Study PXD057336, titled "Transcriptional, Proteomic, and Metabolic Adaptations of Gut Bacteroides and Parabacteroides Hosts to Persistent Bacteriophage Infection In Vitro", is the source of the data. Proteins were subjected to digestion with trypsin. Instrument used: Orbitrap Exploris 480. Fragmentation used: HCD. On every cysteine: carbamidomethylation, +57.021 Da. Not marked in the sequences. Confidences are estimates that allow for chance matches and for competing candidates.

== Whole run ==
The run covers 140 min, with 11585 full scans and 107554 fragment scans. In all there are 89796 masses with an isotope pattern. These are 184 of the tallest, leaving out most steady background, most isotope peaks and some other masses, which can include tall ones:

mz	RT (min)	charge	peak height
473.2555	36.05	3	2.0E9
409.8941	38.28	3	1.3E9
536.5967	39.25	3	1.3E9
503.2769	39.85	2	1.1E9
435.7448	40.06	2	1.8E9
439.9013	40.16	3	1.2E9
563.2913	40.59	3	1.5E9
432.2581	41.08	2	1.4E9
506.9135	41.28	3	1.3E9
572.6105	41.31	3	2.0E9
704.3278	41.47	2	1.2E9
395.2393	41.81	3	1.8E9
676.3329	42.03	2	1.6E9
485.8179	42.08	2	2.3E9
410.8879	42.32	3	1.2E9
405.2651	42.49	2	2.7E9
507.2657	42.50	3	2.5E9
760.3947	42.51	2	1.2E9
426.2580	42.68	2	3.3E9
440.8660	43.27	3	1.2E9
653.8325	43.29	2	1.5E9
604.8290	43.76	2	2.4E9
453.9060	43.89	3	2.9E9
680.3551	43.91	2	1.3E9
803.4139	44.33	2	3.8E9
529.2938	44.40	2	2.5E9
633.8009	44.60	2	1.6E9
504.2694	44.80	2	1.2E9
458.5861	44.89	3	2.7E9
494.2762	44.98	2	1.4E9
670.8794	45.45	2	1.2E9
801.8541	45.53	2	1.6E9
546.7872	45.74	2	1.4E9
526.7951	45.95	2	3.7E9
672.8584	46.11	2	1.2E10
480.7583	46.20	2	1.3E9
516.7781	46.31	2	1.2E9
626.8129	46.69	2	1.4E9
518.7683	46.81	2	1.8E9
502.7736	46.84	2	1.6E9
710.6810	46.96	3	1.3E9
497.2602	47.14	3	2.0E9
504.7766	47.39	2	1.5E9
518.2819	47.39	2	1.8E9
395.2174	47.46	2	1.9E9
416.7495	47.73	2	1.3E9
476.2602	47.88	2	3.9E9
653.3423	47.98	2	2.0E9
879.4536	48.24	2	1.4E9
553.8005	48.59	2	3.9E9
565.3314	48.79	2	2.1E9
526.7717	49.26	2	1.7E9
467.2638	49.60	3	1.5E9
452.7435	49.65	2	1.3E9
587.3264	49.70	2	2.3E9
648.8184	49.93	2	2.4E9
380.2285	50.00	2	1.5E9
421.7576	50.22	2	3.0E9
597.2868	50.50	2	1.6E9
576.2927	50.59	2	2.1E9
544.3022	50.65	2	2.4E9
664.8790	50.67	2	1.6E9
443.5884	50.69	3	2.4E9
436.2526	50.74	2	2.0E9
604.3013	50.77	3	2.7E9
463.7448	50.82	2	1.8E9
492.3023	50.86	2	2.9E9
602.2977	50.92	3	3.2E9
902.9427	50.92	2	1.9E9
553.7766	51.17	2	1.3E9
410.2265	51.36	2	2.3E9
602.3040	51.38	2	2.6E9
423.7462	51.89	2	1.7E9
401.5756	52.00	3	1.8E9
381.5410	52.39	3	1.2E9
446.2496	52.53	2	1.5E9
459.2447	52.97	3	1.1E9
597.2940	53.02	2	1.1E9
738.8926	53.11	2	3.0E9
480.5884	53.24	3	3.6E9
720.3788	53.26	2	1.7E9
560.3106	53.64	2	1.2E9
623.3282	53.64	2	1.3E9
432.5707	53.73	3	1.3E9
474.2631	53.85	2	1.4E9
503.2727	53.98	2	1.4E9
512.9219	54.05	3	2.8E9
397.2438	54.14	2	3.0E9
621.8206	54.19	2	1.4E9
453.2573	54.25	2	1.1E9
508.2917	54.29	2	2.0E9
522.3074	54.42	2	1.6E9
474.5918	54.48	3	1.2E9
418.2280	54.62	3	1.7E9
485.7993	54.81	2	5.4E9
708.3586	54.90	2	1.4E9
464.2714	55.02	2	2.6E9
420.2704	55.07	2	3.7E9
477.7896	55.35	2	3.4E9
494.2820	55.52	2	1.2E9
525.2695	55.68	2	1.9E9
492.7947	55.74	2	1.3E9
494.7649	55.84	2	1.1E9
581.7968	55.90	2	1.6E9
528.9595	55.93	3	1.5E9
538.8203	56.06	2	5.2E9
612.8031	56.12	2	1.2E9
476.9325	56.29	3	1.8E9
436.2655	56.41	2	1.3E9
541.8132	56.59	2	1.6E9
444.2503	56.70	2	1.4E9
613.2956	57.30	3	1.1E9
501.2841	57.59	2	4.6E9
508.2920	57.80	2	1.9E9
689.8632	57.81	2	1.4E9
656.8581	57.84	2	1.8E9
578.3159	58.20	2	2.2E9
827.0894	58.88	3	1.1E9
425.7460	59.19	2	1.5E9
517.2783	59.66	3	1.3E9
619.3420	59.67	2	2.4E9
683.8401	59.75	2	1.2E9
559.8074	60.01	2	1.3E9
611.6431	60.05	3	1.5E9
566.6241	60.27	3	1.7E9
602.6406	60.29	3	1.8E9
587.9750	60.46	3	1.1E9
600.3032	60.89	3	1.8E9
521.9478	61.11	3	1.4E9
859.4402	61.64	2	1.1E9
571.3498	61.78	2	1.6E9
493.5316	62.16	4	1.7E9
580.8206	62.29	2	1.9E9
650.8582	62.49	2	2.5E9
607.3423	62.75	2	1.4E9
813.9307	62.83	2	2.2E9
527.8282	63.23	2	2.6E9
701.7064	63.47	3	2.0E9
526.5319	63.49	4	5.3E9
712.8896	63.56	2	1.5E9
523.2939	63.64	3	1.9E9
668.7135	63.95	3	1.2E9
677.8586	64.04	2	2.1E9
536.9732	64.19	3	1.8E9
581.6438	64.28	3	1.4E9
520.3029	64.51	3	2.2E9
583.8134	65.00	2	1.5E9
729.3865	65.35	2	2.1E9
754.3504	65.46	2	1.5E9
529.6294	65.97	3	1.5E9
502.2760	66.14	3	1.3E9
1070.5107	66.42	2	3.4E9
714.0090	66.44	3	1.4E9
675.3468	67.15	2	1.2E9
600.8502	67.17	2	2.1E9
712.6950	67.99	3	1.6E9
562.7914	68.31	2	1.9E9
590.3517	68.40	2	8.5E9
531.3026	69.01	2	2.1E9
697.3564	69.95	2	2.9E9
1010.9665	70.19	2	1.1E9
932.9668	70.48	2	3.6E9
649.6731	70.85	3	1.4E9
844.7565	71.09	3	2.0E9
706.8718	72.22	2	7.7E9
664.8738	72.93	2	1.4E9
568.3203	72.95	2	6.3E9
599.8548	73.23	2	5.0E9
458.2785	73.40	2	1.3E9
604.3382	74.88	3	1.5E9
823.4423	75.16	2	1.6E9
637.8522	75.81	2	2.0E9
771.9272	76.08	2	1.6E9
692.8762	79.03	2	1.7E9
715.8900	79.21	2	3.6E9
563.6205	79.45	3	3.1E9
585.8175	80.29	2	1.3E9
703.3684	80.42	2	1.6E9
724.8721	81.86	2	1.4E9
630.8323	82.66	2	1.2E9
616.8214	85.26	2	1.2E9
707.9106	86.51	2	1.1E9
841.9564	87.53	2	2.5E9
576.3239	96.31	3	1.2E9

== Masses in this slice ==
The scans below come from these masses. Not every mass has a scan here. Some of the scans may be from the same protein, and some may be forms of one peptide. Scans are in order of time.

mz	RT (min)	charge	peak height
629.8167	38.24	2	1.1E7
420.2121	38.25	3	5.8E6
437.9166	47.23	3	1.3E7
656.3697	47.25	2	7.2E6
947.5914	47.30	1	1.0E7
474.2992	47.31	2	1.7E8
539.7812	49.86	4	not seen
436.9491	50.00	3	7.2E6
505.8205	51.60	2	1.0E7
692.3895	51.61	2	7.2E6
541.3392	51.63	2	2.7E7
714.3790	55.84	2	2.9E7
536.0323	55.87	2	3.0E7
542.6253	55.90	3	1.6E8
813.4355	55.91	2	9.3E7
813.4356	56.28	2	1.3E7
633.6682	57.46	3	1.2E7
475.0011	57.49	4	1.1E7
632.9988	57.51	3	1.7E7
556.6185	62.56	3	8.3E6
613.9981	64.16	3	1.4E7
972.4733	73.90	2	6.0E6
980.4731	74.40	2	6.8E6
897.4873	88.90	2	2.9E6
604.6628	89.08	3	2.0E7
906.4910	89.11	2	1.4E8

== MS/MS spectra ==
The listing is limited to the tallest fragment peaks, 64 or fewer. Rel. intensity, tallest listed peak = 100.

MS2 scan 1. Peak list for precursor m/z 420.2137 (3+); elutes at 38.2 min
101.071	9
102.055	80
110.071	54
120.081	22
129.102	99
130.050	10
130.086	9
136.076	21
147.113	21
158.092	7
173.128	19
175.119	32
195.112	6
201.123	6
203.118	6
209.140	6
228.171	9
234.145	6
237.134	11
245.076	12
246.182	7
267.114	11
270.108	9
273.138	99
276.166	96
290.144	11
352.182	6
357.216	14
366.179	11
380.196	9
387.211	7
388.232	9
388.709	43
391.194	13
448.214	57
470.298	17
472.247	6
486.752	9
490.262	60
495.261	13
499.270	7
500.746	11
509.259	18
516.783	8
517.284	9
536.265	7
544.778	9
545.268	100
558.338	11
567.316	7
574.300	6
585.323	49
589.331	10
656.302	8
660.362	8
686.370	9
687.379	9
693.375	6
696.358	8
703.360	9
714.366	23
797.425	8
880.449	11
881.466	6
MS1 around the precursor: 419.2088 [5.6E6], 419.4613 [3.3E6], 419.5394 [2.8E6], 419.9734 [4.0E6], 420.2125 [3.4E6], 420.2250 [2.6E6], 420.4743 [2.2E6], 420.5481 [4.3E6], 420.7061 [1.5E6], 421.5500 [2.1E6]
Ranking:
1. KVEIDEPGDTR | firm, 99%
Source protein: DNA-directed RNA polymerase subunit beta' (rpoC, A0A412Y7M5, Bacteroides intestinalis)
Fragment assignments: {"y5": 545.27, "y5²⁺": 273.14, "y2": 276.17, "imm E": 102.06, "y4": 448.21, "b5": 585.32, "y1": 175.12, "b6": 714.37, "b4": 470.30, "b3": 357.22, "y3": 391.19, "int(DE)": 245.08, "int(PGD)": 270.11, "b2": 228.17, "a6": 686.37, "y6-H2O": 656.30, "b6-H2O": 696.36, "y1-NH3": 158.09, "b5-H2O": 567.32}

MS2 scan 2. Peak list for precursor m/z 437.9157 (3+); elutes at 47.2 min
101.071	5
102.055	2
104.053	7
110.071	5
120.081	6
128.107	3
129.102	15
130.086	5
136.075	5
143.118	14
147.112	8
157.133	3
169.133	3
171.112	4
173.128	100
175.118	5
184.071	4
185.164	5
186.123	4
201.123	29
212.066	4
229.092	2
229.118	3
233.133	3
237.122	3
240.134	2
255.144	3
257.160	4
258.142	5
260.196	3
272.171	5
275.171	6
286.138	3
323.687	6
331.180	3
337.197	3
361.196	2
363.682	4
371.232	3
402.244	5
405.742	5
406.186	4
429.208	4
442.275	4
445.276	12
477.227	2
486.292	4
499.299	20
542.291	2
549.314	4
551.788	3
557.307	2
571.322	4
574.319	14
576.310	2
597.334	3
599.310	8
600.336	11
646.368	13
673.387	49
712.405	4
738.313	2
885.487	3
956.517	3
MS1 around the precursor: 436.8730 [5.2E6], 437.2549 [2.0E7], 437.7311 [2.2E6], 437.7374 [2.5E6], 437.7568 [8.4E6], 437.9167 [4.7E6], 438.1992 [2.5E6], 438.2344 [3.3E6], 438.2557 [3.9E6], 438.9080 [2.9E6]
Ranking:
1. AVGKAGDITGGLPR | firm, 99%
Source protein: DNA-directed RNA polymerase subunit beta' (rpoC, A0A412Y7M5, Bacteroides intestinalis)
Fragment assignments: {"y5": 499.30, "a2": 143.12, "y6": 600.34, "b7": 599.31, "y2": 272.17, "y1": 175.12, "b2": 171.11, "y4": 442.28, "y12²⁺": 571.32, "b8": 712.41, "y2-NH3": 255.14, "y10": 956.52, "y9": 885.49}

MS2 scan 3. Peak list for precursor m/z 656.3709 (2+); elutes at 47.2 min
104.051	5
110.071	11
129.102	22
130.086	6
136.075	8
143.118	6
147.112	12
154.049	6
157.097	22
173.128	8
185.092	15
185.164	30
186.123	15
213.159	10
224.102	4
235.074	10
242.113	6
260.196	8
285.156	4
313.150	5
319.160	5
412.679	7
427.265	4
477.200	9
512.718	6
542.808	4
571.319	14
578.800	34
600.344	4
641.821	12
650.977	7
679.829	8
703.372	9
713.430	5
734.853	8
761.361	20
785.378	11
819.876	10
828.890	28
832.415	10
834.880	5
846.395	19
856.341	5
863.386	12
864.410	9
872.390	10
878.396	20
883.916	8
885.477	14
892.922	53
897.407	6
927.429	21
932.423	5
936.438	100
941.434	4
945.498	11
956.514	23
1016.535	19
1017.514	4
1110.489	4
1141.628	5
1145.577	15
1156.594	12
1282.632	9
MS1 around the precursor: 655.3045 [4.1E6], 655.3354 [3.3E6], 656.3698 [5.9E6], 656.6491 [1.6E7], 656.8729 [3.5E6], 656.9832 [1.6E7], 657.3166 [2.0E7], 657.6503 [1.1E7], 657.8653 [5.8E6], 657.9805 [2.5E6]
The same neutral mass as scan 2, at another charge and at about the same time. The peaks in common include scan 2's y6, y9, y10 and y12²⁺.
Ranking:
1. AVGKAGDITGGLPR | good, 90%
Source protein: DNA-directed RNA polymerase subunit beta' (rpoC, A0A412Y7M5, Bacteroides intestinalis)
Fragment assignments: {"y10": 956.51, "y9": 885.48, "y12²⁺": 571.32, "a2": 143.12, "y12": 1141.63, "y7": 713.43, "b5": 427.27, "y6": 600.34, "y11²⁺": 542.81}

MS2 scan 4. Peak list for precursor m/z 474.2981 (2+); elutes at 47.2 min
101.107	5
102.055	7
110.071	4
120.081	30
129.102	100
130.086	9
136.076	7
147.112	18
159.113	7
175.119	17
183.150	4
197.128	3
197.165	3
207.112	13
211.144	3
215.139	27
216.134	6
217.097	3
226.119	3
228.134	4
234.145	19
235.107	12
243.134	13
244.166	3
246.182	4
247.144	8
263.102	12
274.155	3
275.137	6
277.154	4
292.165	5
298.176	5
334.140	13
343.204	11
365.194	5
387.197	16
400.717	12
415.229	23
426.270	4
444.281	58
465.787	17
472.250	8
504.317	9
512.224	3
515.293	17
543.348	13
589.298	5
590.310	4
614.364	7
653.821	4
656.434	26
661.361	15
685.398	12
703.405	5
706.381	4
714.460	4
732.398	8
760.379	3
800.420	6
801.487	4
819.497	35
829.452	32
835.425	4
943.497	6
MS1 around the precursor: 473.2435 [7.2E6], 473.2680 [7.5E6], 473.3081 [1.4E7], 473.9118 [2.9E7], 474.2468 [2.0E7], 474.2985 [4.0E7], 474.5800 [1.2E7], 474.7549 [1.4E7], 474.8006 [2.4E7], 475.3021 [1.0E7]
Ranking:
1. KYLVPLSK | firm, 99%
Source protein: DNA-directed RNA polymerase subunit beta' (rpoC, A0A412Y7M5, Bacteroides intestinalis)
Fragment assignments: {"y1-H2O": 129.10, "y4": 444.28, "y7": 819.50, "y6": 656.43, "y2": 234.15, "y1": 147.11, "precursor-NH3²⁺": 465.79, "y5": 543.35, "y1-NH3": 130.09, "b4": 504.32, "imm Y": 136.08, "y2-H2O": 216.13, "b2-NH3": 275.14, "a1": 101.11, "int(PLS)": 298.18, "b2": 292.17, "y4-H2O": 426.27, "b7": 801.49, "b6": 714.46, "b2-H2O": 274.16}

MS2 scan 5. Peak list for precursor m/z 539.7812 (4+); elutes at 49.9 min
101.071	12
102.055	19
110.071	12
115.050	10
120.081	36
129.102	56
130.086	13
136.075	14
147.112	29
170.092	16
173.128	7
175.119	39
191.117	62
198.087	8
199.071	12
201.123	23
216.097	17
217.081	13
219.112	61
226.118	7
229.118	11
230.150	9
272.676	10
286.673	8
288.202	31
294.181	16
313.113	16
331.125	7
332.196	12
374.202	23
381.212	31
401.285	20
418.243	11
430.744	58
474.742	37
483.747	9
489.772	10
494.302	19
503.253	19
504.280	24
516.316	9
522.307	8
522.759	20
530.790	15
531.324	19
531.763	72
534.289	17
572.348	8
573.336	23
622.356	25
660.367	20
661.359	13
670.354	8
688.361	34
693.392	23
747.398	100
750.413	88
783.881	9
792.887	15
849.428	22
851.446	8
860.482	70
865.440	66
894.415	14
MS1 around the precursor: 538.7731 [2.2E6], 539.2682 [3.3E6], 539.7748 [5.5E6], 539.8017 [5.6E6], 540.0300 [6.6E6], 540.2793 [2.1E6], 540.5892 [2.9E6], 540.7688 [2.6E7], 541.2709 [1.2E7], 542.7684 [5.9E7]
Ranking:
1. DKTKVPTAHIM(+15.99)TEDGDLIR | firm, 98%
Source protein: DNA-directed RNA polymerase subunit beta' (rpoC, A0A412Y7M5, Bacteroides intestinalis)
Fragment assignments: {"y1": 175.12, "y6": 688.36, "y2": 288.20, "y5": 573.34, "y3": 401.29, "imm E": 102.06, "y14²⁺": 792.89, "imm H": 110.07, "b9²⁺": 489.77, "y4": 516.32, "b14-NH3²⁺": 783.88, "b5²⁺": 286.67, "b12²⁺": 670.35, "b2-H2O": 226.12}
Further peaks fit a co-eluting peptide: GGTDGAQLSFK (2+), giving b2 115.05, y1 147.11, b3 216.10, y2 294.18, b4 331.13, y3 381.21, y5 622.36, y6 693.39, y7 750.41, y8 865.44

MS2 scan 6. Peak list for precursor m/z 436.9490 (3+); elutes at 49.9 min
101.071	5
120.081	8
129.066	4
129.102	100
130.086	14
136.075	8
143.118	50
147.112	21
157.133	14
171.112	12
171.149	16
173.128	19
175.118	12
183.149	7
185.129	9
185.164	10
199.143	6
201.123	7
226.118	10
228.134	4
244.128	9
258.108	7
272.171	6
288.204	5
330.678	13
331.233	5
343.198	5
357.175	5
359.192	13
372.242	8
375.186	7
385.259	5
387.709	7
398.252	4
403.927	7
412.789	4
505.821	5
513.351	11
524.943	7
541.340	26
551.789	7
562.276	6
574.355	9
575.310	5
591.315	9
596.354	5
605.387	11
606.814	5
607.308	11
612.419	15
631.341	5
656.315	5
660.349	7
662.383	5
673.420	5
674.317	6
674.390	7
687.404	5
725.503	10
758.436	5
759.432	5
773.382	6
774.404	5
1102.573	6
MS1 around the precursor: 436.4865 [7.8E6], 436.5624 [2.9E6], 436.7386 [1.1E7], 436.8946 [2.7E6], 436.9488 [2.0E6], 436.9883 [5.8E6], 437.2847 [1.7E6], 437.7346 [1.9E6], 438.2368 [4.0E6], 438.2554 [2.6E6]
Ranking:
1. VKAGEVIVKIPR | tentative, 50%
2. VKAGEVLVKIPR | tentative, 50%
The I/L forms fit the peaks equally well.
Source protein: DNA-directed RNA polymerase subunit beta' (rpoC, A0A412Y7M5, Bacteroides intestinalis)
Fragment assignments (top candidate): {"y10²⁺": 541.34, "y5": 612.42, "y1": 175.12, "y4": 513.35, "y11²⁺": 605.39, "y6": 725.50, "y11³⁺": 403.93, "y2": 272.17, "y9²⁺": 505.82, "y3": 385.26, "y7²⁺": 412.79}

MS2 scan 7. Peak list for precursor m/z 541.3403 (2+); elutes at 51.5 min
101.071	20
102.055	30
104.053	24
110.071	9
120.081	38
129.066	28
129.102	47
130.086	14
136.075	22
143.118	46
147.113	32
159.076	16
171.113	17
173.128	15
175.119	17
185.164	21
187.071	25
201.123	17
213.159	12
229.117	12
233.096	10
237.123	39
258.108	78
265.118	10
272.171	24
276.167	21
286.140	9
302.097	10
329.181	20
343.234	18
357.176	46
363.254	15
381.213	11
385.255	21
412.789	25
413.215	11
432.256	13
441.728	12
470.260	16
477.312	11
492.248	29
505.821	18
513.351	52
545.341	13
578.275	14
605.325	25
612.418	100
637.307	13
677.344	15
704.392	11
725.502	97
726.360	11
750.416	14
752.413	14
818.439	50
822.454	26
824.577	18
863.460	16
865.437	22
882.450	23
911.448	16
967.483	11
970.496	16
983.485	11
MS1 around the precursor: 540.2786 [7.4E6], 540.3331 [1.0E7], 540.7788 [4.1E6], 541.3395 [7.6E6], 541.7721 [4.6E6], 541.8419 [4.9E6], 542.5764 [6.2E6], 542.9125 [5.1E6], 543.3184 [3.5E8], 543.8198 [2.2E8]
Ranking:
1. AGEVIVKIPR | tentative, 50%
2. AGEVLVKIPR | tentative, 50%
The I/L forms fit the peaks equally well.
Source protein: DNA-directed RNA polymerase subunit beta' (rpoC, A0A412Y7M5, Bacteroides intestinalis)
Fragment assignments (top candidate): {"y5": 612.42, "y6": 725.50, "b3": 258.11, "y4": 513.35, "b4": 357.18, "imm E": 102.06, "b2": 129.07, "y7²⁺": 412.79, "y2": 272.17, "y3": 385.26, "a4": 329.18, "a2": 101.07, "y9²⁺": 505.82, "y7": 824.58, "y1": 175.12, "b5": 470.26, "y6²⁺": 363.25, "y8²⁺": 477.31, "int(GEV)": 286.14}

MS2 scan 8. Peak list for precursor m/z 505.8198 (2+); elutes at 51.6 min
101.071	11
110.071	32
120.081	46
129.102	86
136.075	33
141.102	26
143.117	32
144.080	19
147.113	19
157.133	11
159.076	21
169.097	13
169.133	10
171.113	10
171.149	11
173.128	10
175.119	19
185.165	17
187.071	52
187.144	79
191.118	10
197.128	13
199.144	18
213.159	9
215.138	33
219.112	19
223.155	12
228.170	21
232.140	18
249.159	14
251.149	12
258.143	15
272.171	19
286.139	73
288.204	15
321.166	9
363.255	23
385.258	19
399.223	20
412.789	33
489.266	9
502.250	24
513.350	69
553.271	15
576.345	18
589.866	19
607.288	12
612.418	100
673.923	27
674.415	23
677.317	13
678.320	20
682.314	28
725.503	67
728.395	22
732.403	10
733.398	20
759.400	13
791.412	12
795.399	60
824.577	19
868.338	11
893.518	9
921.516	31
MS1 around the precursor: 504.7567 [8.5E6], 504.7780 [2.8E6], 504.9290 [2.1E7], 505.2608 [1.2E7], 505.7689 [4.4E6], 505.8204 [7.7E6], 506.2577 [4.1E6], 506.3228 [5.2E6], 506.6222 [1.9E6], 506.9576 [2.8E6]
Ranking:
1. GEVIVKIPR | fair, 75%
2. GEVLVKIPR | speculative, 25%
The I/L forms fit the peaks equally well.
Source protein: DNA-directed RNA polymerase subunit beta' (rpoC, A0A412Y7M5, Bacteroides intestinalis)
Fragment assignments (top candidate): {"y5": 612.42, "b3": 286.14, "y4": 513.35, "y6": 725.50, "b2": 187.07, "y7²⁺": 412.79, "y6²⁺": 363.26, "a2": 159.08, "b4": 399.22, "y3": 385.26, "y2": 272.17, "y7": 824.58, "y1": 175.12, "a3": 258.14}

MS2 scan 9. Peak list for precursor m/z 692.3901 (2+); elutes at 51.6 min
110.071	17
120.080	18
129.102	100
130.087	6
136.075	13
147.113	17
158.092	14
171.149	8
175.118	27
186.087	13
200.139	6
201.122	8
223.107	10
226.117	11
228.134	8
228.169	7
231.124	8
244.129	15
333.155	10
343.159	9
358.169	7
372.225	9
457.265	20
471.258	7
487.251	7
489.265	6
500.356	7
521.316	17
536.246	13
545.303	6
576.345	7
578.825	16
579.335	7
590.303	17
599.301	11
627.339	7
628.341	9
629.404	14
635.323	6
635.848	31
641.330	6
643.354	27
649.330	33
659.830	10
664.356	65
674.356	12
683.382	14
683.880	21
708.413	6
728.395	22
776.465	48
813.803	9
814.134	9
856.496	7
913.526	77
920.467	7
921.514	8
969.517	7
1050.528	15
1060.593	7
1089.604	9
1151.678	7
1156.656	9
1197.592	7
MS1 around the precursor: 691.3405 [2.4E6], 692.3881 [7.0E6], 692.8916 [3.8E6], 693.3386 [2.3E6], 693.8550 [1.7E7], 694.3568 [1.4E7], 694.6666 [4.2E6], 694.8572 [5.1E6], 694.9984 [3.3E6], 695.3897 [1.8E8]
Ranking:
1. INDKHFEIIVR | firm, 99%
Source protein: DNA-directed RNA polymerase subunit beta' (rpoC, A0A412Y7M5, Bacteroides intestinalis)
Fragment assignments: {"y7": 913.53, "y6": 776.47, "y10²⁺": 635.85, "y1": 175.12, "precursor-NH3²⁺": 683.88, "y7²⁺": 457.27, "imm F": 120.08, "y8²⁺": 521.32, "b5-H2O": 590.30, "imm H": 110.07, "y9²⁺": 578.83, "int(DK)": 244.13, "y1-NH3": 158.09, "y5": 629.40, "precursor-H2O²⁺": 683.38, "b3": 343.16, "y9": 1156.66, "b2": 228.13, "y4": 500.36, "int(NDK)": 358.17, "y10-NH3²⁺": 627.34, "b4": 471.26, "a2": 200.14}

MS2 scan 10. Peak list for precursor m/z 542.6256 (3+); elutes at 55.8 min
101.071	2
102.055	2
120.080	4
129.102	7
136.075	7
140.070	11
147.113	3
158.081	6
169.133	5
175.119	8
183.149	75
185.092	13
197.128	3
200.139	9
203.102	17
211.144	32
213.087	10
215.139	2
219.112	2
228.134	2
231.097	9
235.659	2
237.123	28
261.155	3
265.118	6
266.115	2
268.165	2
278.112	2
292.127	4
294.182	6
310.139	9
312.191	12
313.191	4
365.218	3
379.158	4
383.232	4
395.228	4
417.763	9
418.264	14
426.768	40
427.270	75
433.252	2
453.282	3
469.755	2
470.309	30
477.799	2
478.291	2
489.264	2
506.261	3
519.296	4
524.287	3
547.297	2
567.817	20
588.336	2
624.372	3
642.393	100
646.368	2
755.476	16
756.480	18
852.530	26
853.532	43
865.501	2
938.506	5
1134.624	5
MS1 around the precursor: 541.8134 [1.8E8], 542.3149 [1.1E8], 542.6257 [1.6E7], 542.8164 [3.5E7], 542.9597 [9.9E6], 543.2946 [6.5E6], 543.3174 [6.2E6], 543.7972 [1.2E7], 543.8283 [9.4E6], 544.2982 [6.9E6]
Ranking:
1. TYNLPVGGHVVVENK | good, 90%
Source protein: DNA-directed RNA polymerase subunit beta' (rpoC, A0A412Y7M5, Bacteroides intestinalis)
Fragment assignments: {"a2": 237.12, "y11²⁺": 567.82, "imm Y": 136.08, "y1-H2O": 129.10, "b2": 265.12, "y9": 938.51, "y11": 1134.62, "y10²⁺": 519.30, "b3": 379.16, "y2": 261.16, "y1": 147.11, "imm E": 102.06, "y4": 489.26, "y9²⁺": 469.76, "y5": 588.34}

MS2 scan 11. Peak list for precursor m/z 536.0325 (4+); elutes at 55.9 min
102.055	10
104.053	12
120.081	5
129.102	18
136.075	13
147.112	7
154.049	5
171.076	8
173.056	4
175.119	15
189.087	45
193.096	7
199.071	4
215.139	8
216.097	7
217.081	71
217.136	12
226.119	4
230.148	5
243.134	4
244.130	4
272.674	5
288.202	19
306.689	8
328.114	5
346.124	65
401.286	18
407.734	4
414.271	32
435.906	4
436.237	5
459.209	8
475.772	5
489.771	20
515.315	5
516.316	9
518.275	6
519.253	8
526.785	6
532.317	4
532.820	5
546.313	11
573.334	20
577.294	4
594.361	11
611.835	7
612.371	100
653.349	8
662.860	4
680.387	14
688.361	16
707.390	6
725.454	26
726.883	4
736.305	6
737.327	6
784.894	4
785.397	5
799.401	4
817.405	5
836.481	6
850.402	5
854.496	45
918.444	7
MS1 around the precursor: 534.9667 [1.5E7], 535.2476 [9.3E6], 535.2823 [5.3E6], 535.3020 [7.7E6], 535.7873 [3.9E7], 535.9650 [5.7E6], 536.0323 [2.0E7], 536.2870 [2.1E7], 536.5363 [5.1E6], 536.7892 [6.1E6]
Ranking:
1. DKTKVPTAHIMTEDGDLIR via the M+1 peak | firm, 99%
Source protein: DNA-directed RNA polymerase subunit beta' (rpoC, A0A412Y7M5, Bacteroides intestinalis)
Fragment assignments: {"int(TED)": 346.12, "b9²⁺": 489.77, "y5": 573.33, "y2": 288.20, "y3": 401.29, "y6": 688.36, "y1": 175.12, "imm M": 104.05, "b10²⁺": 546.31, "imm E": 102.06, "y4": 516.32, "b12-H2O²⁺": 653.35, "b11²⁺": 611.84, "y8": 918.44, "y7": 817.41, "y14²⁺ isotope": 785.40, "int(TED-H2O)": 328.11, "y7-H2O": 799.40, "b2": 244.13, "y14²⁺": 784.89, "b2-H2O": 226.12, "b13²⁺": 726.88}

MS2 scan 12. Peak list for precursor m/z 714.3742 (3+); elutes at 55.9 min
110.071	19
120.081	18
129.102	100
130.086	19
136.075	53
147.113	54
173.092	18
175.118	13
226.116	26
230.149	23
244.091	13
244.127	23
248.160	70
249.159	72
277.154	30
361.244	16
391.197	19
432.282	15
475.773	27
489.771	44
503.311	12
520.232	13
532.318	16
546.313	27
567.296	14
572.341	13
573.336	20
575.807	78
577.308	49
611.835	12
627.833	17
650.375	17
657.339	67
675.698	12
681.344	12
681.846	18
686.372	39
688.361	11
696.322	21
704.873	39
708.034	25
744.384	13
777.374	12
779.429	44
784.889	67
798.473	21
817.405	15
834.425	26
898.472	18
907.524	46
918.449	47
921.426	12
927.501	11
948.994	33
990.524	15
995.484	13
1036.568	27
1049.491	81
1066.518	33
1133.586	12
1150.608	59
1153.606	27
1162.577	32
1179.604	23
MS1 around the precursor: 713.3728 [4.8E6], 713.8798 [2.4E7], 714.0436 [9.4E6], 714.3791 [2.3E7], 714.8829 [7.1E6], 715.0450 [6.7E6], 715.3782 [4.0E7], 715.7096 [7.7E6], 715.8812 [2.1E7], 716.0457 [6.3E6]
Ranking:
1. DKTKVPTAHIMTEDGDLIR via the M+1 peak | firm, 99%
Source protein: DNA-directed RNA polymerase subunit beta' (rpoC, A0A412Y7M5, Bacteroides intestinalis)
Fragment assignments: {"y9": 1049.49, "y14²⁺": 784.89, "y8": 918.45, "b9²⁺": 489.77, "y17²⁺": 948.99, "y10": 1162.58, "b10²⁺": 546.31, "y15²⁺": 834.43, "b2-H2O": 226.12, "precursor-H2O³⁺": 708.03, "b2": 244.13, "y5": 573.34, "imm H": 110.07, "b3²⁺": 173.09, "y16²⁺": 898.47, "y7": 817.41, "b5": 572.34, "y1": 175.12, "y18³⁺": 675.70, "b11²⁺": 611.84, "y6": 688.36}

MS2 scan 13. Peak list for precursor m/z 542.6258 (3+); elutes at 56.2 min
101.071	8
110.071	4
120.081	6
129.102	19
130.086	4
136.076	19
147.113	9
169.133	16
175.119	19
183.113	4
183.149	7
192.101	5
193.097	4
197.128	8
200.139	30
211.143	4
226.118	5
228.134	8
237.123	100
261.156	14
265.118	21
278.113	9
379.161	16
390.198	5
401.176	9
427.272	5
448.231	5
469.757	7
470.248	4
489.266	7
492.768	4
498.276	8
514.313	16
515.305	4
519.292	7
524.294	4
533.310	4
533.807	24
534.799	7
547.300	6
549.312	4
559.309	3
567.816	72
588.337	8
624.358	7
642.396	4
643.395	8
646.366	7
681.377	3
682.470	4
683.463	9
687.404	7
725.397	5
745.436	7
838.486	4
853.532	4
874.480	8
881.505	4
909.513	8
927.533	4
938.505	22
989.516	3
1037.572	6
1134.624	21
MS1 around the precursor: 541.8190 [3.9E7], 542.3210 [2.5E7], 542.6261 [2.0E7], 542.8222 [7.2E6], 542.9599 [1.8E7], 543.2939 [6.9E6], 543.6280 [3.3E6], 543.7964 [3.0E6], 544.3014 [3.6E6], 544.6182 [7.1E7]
Same precursor as scan 10 and at about the same time. The peaks in common include scan 10's y2, y4, y5, y9, y9²⁺, y10²⁺, y11 and y11²⁺.
Ranking:
1. TYNLPVGGHVVVENK | firm, 99%
Source protein: DNA-directed RNA polymerase subunit beta' (rpoC, A0A412Y7M5, Bacteroides intestinalis)
Fragment assignments: {"a2": 237.12, "y11²⁺": 567.82, "int(NL-CO)": 200.14, "y9": 938.51, "b2": 265.12, "y11": 1134.62, "imm Y": 136.08, "y1-H2O": 129.10, "int(PV-CO)": 169.13, "b3": 379.16, "y2": 261.16, "y1": 147.11, "int(YN)": 278.11, "int(PV)": 197.13, "int(NL)": 228.13, "y5": 588.34, "y12²⁺": 624.36, "y9²⁺": 469.76, "y10²⁺": 519.29, "int(LP-CO)": 183.15, "y6": 687.40, "y4": 489.27, "int(PVGGHV)": 547.30, "y10": 1037.57, "int(PVGGH)": 448.23, "y3": 390.20, "int(LP)": 211.14, "y1-NH3": 130.09, "imm H": 110.07, "y13²⁺": 681.38}

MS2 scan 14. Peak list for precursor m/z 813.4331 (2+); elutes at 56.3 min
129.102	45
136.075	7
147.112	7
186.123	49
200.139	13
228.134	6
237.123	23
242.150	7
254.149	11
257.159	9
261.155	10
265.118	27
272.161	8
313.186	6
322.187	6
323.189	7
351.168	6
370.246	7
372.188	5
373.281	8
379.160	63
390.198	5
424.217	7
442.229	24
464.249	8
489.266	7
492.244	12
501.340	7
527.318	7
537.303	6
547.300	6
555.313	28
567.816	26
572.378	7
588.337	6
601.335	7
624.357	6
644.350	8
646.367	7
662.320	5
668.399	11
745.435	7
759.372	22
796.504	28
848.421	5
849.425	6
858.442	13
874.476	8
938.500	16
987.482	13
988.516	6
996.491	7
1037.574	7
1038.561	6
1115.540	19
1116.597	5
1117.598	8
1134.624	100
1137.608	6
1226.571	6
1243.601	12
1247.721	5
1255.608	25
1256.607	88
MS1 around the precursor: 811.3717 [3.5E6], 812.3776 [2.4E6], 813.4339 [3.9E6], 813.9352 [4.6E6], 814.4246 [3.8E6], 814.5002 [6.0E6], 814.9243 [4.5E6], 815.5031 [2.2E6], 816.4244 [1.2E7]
The same neutral mass as scan 10, in a different charge state and at about the same time. The peaks in common include that scan's b3, y1, y2, y4, y5, y9, y11 and y11²⁺.
Ranking:
1. TYNLPVGGHVVVENK | firm, 99%
Source protein: DNA-directed RNA polymerase subunit beta' (rpoC, A0A412Y7M5, Bacteroides intestinalis)
Fragment assignments: {"y11": 1134.62, "b3": 379.16, "y1-H2O": 129.10, "b2": 265.12, "y11²⁺": 567.82, "int(VVEN)": 442.23, "a2": 237.12, "y9": 938.50, "b4": 492.24, "int(PVG)": 254.15, "y2": 261.16, "a4": 464.25, "y11-NH3": 1117.60, "imm Y": 136.08, "y4": 489.27, "y1": 147.11, "y10": 1037.57, "y5": 588.34, "a3": 351.17, "b11": 1137.61, "y12²⁺": 624.36, "int(PVGGHV)": 547.30, "y3": 390.20, "y3-H2O": 372.19}

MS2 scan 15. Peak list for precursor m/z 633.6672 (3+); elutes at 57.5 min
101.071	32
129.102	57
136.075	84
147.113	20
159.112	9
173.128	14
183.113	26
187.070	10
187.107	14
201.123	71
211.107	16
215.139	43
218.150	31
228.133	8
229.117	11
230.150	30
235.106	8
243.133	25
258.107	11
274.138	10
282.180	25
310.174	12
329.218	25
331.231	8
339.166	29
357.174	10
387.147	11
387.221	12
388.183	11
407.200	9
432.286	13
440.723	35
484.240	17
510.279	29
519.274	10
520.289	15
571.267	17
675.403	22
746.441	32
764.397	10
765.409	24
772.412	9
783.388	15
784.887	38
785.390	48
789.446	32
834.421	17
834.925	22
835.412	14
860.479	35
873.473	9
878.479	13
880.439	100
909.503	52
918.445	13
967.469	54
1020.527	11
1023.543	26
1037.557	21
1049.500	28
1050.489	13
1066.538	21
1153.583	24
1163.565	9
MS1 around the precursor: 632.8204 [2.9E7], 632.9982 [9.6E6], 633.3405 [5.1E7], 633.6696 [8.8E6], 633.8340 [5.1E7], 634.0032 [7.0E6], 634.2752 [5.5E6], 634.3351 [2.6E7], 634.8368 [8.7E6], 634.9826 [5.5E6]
Ranking:
1. TKVPTAHIMTEDGDLIR via the M+2 peak | speculative, 35%
Source protein: DNA-directed RNA polymerase subunit beta' (rpoC, A0A412Y7M5, Bacteroides intestinalis), if the peptide is right
Fragment assignments: {"y14²⁺ isotope": 785.39, "y14²⁺": 784.89, "b2": 230.15, "y9": 1049.50, "b3": 329.22, "y15²⁺ isotope": 834.93, "y15²⁺": 834.42, "y8": 918.45}

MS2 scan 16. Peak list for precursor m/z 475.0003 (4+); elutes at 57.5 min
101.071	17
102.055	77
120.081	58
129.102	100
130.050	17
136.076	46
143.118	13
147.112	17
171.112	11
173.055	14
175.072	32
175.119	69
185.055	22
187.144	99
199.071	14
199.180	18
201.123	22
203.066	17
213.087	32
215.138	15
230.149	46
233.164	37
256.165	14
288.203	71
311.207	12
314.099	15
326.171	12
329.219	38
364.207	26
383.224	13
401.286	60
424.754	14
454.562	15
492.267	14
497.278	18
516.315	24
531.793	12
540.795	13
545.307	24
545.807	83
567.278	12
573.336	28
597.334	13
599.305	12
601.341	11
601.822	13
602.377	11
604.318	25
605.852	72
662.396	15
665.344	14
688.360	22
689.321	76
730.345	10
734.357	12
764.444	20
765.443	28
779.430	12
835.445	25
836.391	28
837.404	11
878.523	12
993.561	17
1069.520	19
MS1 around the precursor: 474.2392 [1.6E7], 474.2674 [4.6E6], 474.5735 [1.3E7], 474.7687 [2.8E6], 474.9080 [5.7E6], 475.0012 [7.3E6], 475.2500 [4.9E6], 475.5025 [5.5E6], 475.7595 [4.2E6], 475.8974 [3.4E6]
Against scan 5, the neutral mass is about 259.12 Da lighter. Recurring here: scan 5's y1, y2, y3, y4, y5 and y6. Shifted by that mass, divided by the ion's charge: that scan's b12²⁺ to 540.80 (b10²⁺ here).
Ranking:
1. TKVPTAHIMTEDGDLIR | firm, 99%
Source protein: DNA-directed RNA polymerase subunit beta' (rpoC, A0A412Y7M5, Bacteroides intestinalis)
Fragment assignments: {"imm E": 102.06, "y2": 288.20, "y1": 175.12, "y3": 401.29, "b2": 230.15, "b3": 329.22, "y5": 573.34, "y4": 516.32, "y6": 688.36, "b8²⁺": 424.75, "b10²⁺": 540.80, "b3-H2O": 311.21, "b10-H2O²⁺": 531.79}

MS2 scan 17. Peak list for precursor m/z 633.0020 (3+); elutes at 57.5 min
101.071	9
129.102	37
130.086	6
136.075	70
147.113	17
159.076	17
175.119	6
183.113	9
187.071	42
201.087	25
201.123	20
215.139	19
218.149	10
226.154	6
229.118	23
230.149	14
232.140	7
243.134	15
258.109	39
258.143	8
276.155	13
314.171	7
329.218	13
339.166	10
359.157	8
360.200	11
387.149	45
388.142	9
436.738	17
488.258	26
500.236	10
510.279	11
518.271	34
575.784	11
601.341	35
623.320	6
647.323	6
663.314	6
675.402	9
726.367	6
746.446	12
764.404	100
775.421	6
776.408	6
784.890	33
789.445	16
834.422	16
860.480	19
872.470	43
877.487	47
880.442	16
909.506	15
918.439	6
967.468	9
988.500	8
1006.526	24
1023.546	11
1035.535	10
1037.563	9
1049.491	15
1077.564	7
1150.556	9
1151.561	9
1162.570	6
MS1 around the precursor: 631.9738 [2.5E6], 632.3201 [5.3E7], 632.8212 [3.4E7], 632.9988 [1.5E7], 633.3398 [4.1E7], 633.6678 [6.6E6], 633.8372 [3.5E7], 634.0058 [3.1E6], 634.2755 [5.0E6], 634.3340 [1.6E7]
The same neutral mass as scan 16, at another charge and at about the same time. Recurring here: that scan's b2, b3 and y1.
Ranking:
1. TKVPTAHIMTEDGDLIR | good, 90%
Source protein: DNA-directed RNA polymerase subunit beta' (rpoC, A0A412Y7M5, Bacteroides intestinalis)
Fragment assignments: {"y14²⁺": 784.89, "y15²⁺": 834.42, "y9": 1049.49, "b2": 230.15, "b3": 329.22, "y10": 1162.57, "y1": 175.12, "y8": 918.44}
Further peaks fit a co-eluting peptide: DAAEIYIQQGR (2+), giving b2 187.07, y2 232.14, b3 258.11, y3 360.20, b4 387.15, y4 488.26, b5 500.24, y5 601.34, y6 764.40, y7 877.49, y8 1006.53, y9 1077.56

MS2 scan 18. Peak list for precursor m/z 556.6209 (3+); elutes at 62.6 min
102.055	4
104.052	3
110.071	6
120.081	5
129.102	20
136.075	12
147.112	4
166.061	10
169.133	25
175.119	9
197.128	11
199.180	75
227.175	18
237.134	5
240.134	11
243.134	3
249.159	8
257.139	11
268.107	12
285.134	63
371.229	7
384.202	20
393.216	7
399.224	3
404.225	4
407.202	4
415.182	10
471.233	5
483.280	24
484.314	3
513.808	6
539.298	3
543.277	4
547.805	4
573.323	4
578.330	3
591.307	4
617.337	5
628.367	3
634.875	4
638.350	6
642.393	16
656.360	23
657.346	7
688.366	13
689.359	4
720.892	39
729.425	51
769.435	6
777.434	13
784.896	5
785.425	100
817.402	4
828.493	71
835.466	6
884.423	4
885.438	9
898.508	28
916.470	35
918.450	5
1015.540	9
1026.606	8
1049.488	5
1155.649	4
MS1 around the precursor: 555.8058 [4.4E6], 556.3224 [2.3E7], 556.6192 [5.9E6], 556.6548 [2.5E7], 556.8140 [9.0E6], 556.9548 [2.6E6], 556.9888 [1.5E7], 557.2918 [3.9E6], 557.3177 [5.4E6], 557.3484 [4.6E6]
Compared with scan 17, this peptide measures about 229.14 Da lighter. The peaks in common include scan 17's y1, y8, y9 and y14²⁺.
Ranking:
1. VPTAHIMTEDGDLIR | good, 90%
Source protein: DNA-directed RNA polymerase subunit beta' (rpoC, A0A412Y7M5, Bacteroides intestinalis)
Fragment assignments: {"a2": 169.13, "y6": 688.37, "b2": 197.13, "y1": 175.12, "imm H": 110.07, "y14²⁺": 784.90, "y9": 1049.49, "y8": 918.45, "y7": 817.40, "imm E": 102.06, "imm M": 104.05}
Further peaks fit a co-eluting peptide: IIGDIEKLPANVQTR (3+), giving b2 227.18, b4 399.22, y3 404.23, y5 617.34, y7 785.43, y8 898.51, y9 1026.61, y10 1155.65

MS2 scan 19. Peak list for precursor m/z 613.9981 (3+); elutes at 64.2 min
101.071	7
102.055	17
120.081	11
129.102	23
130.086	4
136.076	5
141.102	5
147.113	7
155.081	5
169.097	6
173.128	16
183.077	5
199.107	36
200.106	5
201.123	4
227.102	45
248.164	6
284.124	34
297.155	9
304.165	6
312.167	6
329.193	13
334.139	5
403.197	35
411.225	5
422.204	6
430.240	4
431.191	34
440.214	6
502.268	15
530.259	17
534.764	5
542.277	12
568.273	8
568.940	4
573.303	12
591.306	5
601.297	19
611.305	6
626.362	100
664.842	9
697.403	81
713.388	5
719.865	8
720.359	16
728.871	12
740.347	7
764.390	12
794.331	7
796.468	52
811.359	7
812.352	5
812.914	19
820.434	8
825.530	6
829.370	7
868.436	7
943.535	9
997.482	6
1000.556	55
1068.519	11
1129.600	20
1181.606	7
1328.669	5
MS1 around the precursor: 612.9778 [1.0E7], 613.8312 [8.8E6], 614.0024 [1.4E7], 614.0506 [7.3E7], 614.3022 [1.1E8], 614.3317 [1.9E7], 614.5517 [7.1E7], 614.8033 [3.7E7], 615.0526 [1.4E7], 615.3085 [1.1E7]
Ranking:
1. TVDVVDEAGEPAKVVVGR | tentative, 60%
Source protein: DNA-directed RNA polymerase subunit beta' (rpoC, A0A412Y7M5, Bacteroides intestinalis), if the peptide is right
Fragment assignments: {"imm E": 102.06, "a2": 173.13, "y16²⁺": 820.43, "b7-H2O": 740.35, "y8": 825.53, "b6-H2O": 611.31, "y14²⁺": 713.39, "b2": 201.12}
Further peaks fit a co-eluting peptide: EAKEQENPAQFLAEKEAEYTK (4+), giving y1 147.11, y3 411.23, b7 829.37, y7 868.44, y8 997.48, y9 1068.52, y10 1181.61, y11 1328.67

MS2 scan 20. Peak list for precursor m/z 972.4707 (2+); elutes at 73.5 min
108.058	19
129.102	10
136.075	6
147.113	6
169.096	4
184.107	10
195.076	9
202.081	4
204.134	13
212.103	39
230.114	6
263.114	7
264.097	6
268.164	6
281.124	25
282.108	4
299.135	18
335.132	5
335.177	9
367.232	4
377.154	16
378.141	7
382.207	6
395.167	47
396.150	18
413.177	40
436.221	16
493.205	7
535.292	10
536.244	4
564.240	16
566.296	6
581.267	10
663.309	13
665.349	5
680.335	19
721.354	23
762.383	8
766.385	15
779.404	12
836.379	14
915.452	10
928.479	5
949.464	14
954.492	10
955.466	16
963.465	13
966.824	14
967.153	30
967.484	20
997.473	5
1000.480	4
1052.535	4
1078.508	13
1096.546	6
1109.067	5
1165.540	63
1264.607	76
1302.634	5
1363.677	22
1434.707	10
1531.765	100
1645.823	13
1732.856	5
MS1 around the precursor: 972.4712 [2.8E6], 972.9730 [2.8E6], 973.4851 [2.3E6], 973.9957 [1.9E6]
Ranking:
1. NPSNPAVVSEIDGEVTMGK | firm, 99%
Source protein: DNA-directed RNA polymerase subunit beta' (rpoC, A0A412Y7M5, Bacteroides intestinalis)
Fragment assignments: {"y15": 1531.77, "y12": 1264.61, "y11": 1165.54, "b4-H2O": 395.17, "b4": 413.18, "b2": 212.10, "b3-H2O": 281.12, "y7": 721.35, "y13": 1363.68, "b7": 680.34, "b4-NH3": 396.15, "b3": 299.14, "y4": 436.22, "b6-NH3": 564.24, "y15²⁺": 766.39, "y8": 836.38, "y9": 949.46, "y10": 1078.51, "precursor-H2O²⁺": 963.47, "y2": 204.13, "b7-NH3": 663.31, "b8": 779.40, "y18²⁺": 915.45, "y14": 1434.71, "y5": 535.29, "b6": 581.27, "y1-H2O": 129.10, "a2": 184.11, "y3": 335.18, "b2-NH3": 195.08, "b8-NH3": 762.38, "b5-NH3": 493.21, "int(PSNPAV)": 566.30, "int(NPAV)": 382.21, "int(PAV)": 268.16, "y1": 147.11, "int(PAVV)": 367.23, "int(PA)": 169.10, "b3-NH3": 282.11, "int(SN)": 202.08}

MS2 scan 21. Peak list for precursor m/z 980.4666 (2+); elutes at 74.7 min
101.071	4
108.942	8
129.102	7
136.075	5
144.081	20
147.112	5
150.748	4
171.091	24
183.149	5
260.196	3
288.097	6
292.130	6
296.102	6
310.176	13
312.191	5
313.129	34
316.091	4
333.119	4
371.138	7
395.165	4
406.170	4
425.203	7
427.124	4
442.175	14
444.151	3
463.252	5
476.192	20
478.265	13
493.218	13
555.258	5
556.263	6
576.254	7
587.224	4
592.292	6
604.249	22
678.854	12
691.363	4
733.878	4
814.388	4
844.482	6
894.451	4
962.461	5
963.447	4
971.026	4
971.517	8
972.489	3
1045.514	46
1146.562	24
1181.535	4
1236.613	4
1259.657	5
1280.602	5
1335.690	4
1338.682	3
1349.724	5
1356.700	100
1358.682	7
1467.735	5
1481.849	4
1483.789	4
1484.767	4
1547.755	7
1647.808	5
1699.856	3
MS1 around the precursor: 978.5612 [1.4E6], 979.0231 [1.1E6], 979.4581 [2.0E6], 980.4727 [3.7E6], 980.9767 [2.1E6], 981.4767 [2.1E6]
Against scan 20, this peptide measures about 15.99 Da heavier. The peaks in common include scan 20's y1. Shifted by that mass: scan 20's y11 to 1181.54, y15 to 1547.76.
Ranking:
1. NPSNPAVVSEIDGEVTM(+15.99)GK | tentative, 60%
Source protein: DNA-directed RNA polymerase subunit beta' (rpoC, A0A412Y7M5, Bacteroides intestinalis), if the peptide is right
Fragment assignments: {"y1-H2O": 129.10, "y15": 1547.76, "b13": 1280.60, "y1": 147.11, "y11": 1181.54, "b4-H2O": 395.17}

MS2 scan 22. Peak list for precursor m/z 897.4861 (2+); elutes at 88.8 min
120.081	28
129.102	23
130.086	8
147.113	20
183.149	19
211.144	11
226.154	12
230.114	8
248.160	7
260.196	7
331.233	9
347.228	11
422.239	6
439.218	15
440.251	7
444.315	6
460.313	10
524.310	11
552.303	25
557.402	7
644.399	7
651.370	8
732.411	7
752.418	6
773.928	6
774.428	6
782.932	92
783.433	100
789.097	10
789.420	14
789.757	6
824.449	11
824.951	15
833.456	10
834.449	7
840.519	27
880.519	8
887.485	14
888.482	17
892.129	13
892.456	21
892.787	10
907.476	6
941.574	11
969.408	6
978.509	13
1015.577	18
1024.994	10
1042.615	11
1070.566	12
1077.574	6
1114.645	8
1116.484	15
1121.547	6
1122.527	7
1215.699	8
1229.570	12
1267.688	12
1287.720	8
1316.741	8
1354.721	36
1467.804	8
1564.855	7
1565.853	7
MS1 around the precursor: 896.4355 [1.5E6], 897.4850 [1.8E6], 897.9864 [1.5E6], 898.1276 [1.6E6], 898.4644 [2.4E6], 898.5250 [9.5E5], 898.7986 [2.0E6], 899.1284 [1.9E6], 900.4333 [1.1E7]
Ranking:
1. AGTPLSD(-18.01)GATTPADILAIK | fair, 80%
Source protein: DNA-directed RNA polymerase subunit beta' (rpoC, A0A412Y7M5, Bacteroides intestinalis), if the peptide is right
Fragment assignments: {"y16²⁺ isotope": 783.43, "y16²⁺": 782.93, "y14": 1354.72, "y8": 840.52, "y1-H2O": 129.10, "y1": 147.11, "precursor-H2O²⁺": 888.48, "y17-H2O²⁺ isotope": 824.95, "y13": 1267.69, "y10": 1042.62, "y9": 941.57, "y17-H2O²⁺": 824.45, "y17²⁺": 833.46, "y3": 331.23, "b3": 230.11, "y15": 1467.80, "y1-NH3": 130.09, "y2": 260.20, "y16 isotope": 1565.85, "y16": 1564.86, "y5": 557.40, "b5": 440.25, "y16-H2O²⁺ isotope": 774.43, "b5-H2O": 422.24, "y16-H2O²⁺": 773.93, "y4": 444.32}

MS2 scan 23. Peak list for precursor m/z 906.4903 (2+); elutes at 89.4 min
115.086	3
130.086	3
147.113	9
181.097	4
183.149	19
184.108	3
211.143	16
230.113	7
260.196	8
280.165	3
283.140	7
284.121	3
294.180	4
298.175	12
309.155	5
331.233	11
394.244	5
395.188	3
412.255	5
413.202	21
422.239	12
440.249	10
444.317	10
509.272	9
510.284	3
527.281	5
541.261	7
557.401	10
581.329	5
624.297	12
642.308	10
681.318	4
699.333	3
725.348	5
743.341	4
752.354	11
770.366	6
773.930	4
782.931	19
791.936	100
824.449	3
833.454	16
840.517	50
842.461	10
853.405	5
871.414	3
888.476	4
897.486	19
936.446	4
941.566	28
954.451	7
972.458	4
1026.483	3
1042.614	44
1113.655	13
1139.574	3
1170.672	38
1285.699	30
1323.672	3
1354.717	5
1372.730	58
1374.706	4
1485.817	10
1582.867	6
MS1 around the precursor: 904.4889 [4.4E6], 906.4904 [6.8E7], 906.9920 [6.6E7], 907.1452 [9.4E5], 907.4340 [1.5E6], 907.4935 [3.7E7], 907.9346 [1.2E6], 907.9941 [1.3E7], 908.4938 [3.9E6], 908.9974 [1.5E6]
Ranking:
1. AGTPLSDGATTPADILAIK | firm, 99%
Source protein: DNA-directed RNA polymerase subunit beta' (rpoC, A0A412Y7M5, Bacteroides intestinalis)
Fragment assignments: {"y16²⁺": 791.94, "y14": 1372.73, "y8": 840.52, "y10": 1042.61, "y12": 1170.67, "y13": 1285.70, "y9": 941.57, "int(PLSD)": 413.20, "precursor-H2O²⁺": 897.49, "int(PL-CO)": 183.15, "y16-H2O²⁺": 782.93, "y17-H2O²⁺": 833.45, "int(PL)": 211.14, "y11": 1113.66, "b5-H2O": 422.24, "int(PLS)": 298.18, "b7-H2O": 624.30, "b9-H2O": 752.35, "y3": 331.23, "b7": 642.31, "y15": 1485.82, "b5": 440.25, "y4": 444.32, "y17²⁺": 842.46, "y5": 557.40, "b6-H2O": 509.27, "y1": 147.11, "y2": 260.20, "b11-H2O": 954.45, "int(PLSDGA)": 541.26, "b3": 230.11, "y16": 1582.87, "b9": 770.37, "b6": 527.28, "b10-H2O": 853.41, "a5": 412.26, "int(PADILA)": 581.33, "y14-H2O": 1354.72, "b4-H2O": 309.16, "b8-H2O": 681.32, "b11": 972.46, "int(PLS-H2O)": 280.17, "b10": 871.41, "b8": 699.33, "y1-NH3": 130.09, "int(PAD)": 284.12}

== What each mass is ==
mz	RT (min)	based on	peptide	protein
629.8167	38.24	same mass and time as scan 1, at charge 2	KVEIDEPGDTR	rpoC
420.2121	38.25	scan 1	KVEIDEPGDTR	rpoC
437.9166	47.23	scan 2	AVGKAGDITGGLPR	rpoC
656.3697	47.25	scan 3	AVGKAGDITGGLPR	rpoC
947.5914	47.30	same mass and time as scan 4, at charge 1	KYLVPLSK	rpoC
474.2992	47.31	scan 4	KYLVPLSK	rpoC
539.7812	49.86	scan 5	DKTKVPTAHIM(+15.99)TEDGDLIR	rpoC
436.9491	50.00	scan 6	VKAGEVIVKIPR (I or L uncertain)	rpoC
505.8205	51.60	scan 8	GEVIVKIPR (I or L uncertain)	rpoC
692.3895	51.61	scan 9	INDKHFEIIVR	rpoC
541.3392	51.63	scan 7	AGEVIVKIPR (I or L uncertain)	rpoC
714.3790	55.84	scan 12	DKTKVPTAHIMTEDGDLIR via the M+1 peak	rpoC
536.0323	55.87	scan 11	DKTKVPTAHIMTEDGDLIR via the M+1 peak	rpoC
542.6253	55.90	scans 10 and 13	TYNLPVGGHVVVENK	rpoC
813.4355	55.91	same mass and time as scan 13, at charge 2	TYNLPVGGHVVVENK	rpoC
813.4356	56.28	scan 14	TYNLPVGGHVVVENK	rpoC
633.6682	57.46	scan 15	TKVPTAHIMTEDGDLIR via the M+2 peak (only a guess)	rpoC, if the peptide is right
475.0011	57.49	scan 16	TKVPTAHIMTEDGDLIR	rpoC
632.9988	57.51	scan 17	TKVPTAHIMTEDGDLIR	rpoC
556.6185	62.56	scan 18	VPTAHIMTEDGDLIR	rpoC
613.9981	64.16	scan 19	TVDVVDEAGEPAKVVVGR (uncertain)	rpoC, if the peptide is right
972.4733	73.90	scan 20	NPSNPAVVSEIDGEVTMGK	rpoC
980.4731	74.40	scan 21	NPSNPAVVSEIDGEVTM(+15.99)GK (uncertain)	rpoC, if the peptide is right
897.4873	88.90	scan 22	AGTPLSD(-18.01)GATTPADILAIK (uncertain)	rpoC, if the peptide is right
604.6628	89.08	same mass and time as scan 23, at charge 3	AGTPLSDGATTPADILAIK	rpoC
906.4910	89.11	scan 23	AGTPLSDGATTPADILAIK	rpoC

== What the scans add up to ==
- Scans 1, 2, 3, 4, 5, 6, 7, 8, 9, 10, 11, 12, 13, 14, 16, 17, 18, 20 and 23: 13 peptides of DNA-directed RNA polymerase subunit beta' (rpoC, A0A412Y7M5, Bacteroides intestinalis). These scans cover residues 1072-1105, 1108-1133, 1142-1160, 1179-1186, 1198-1216, 1240-1250 and 1255-1265 of its 1430 residues. Scans 15, 19, 21 and 22 may belong here too.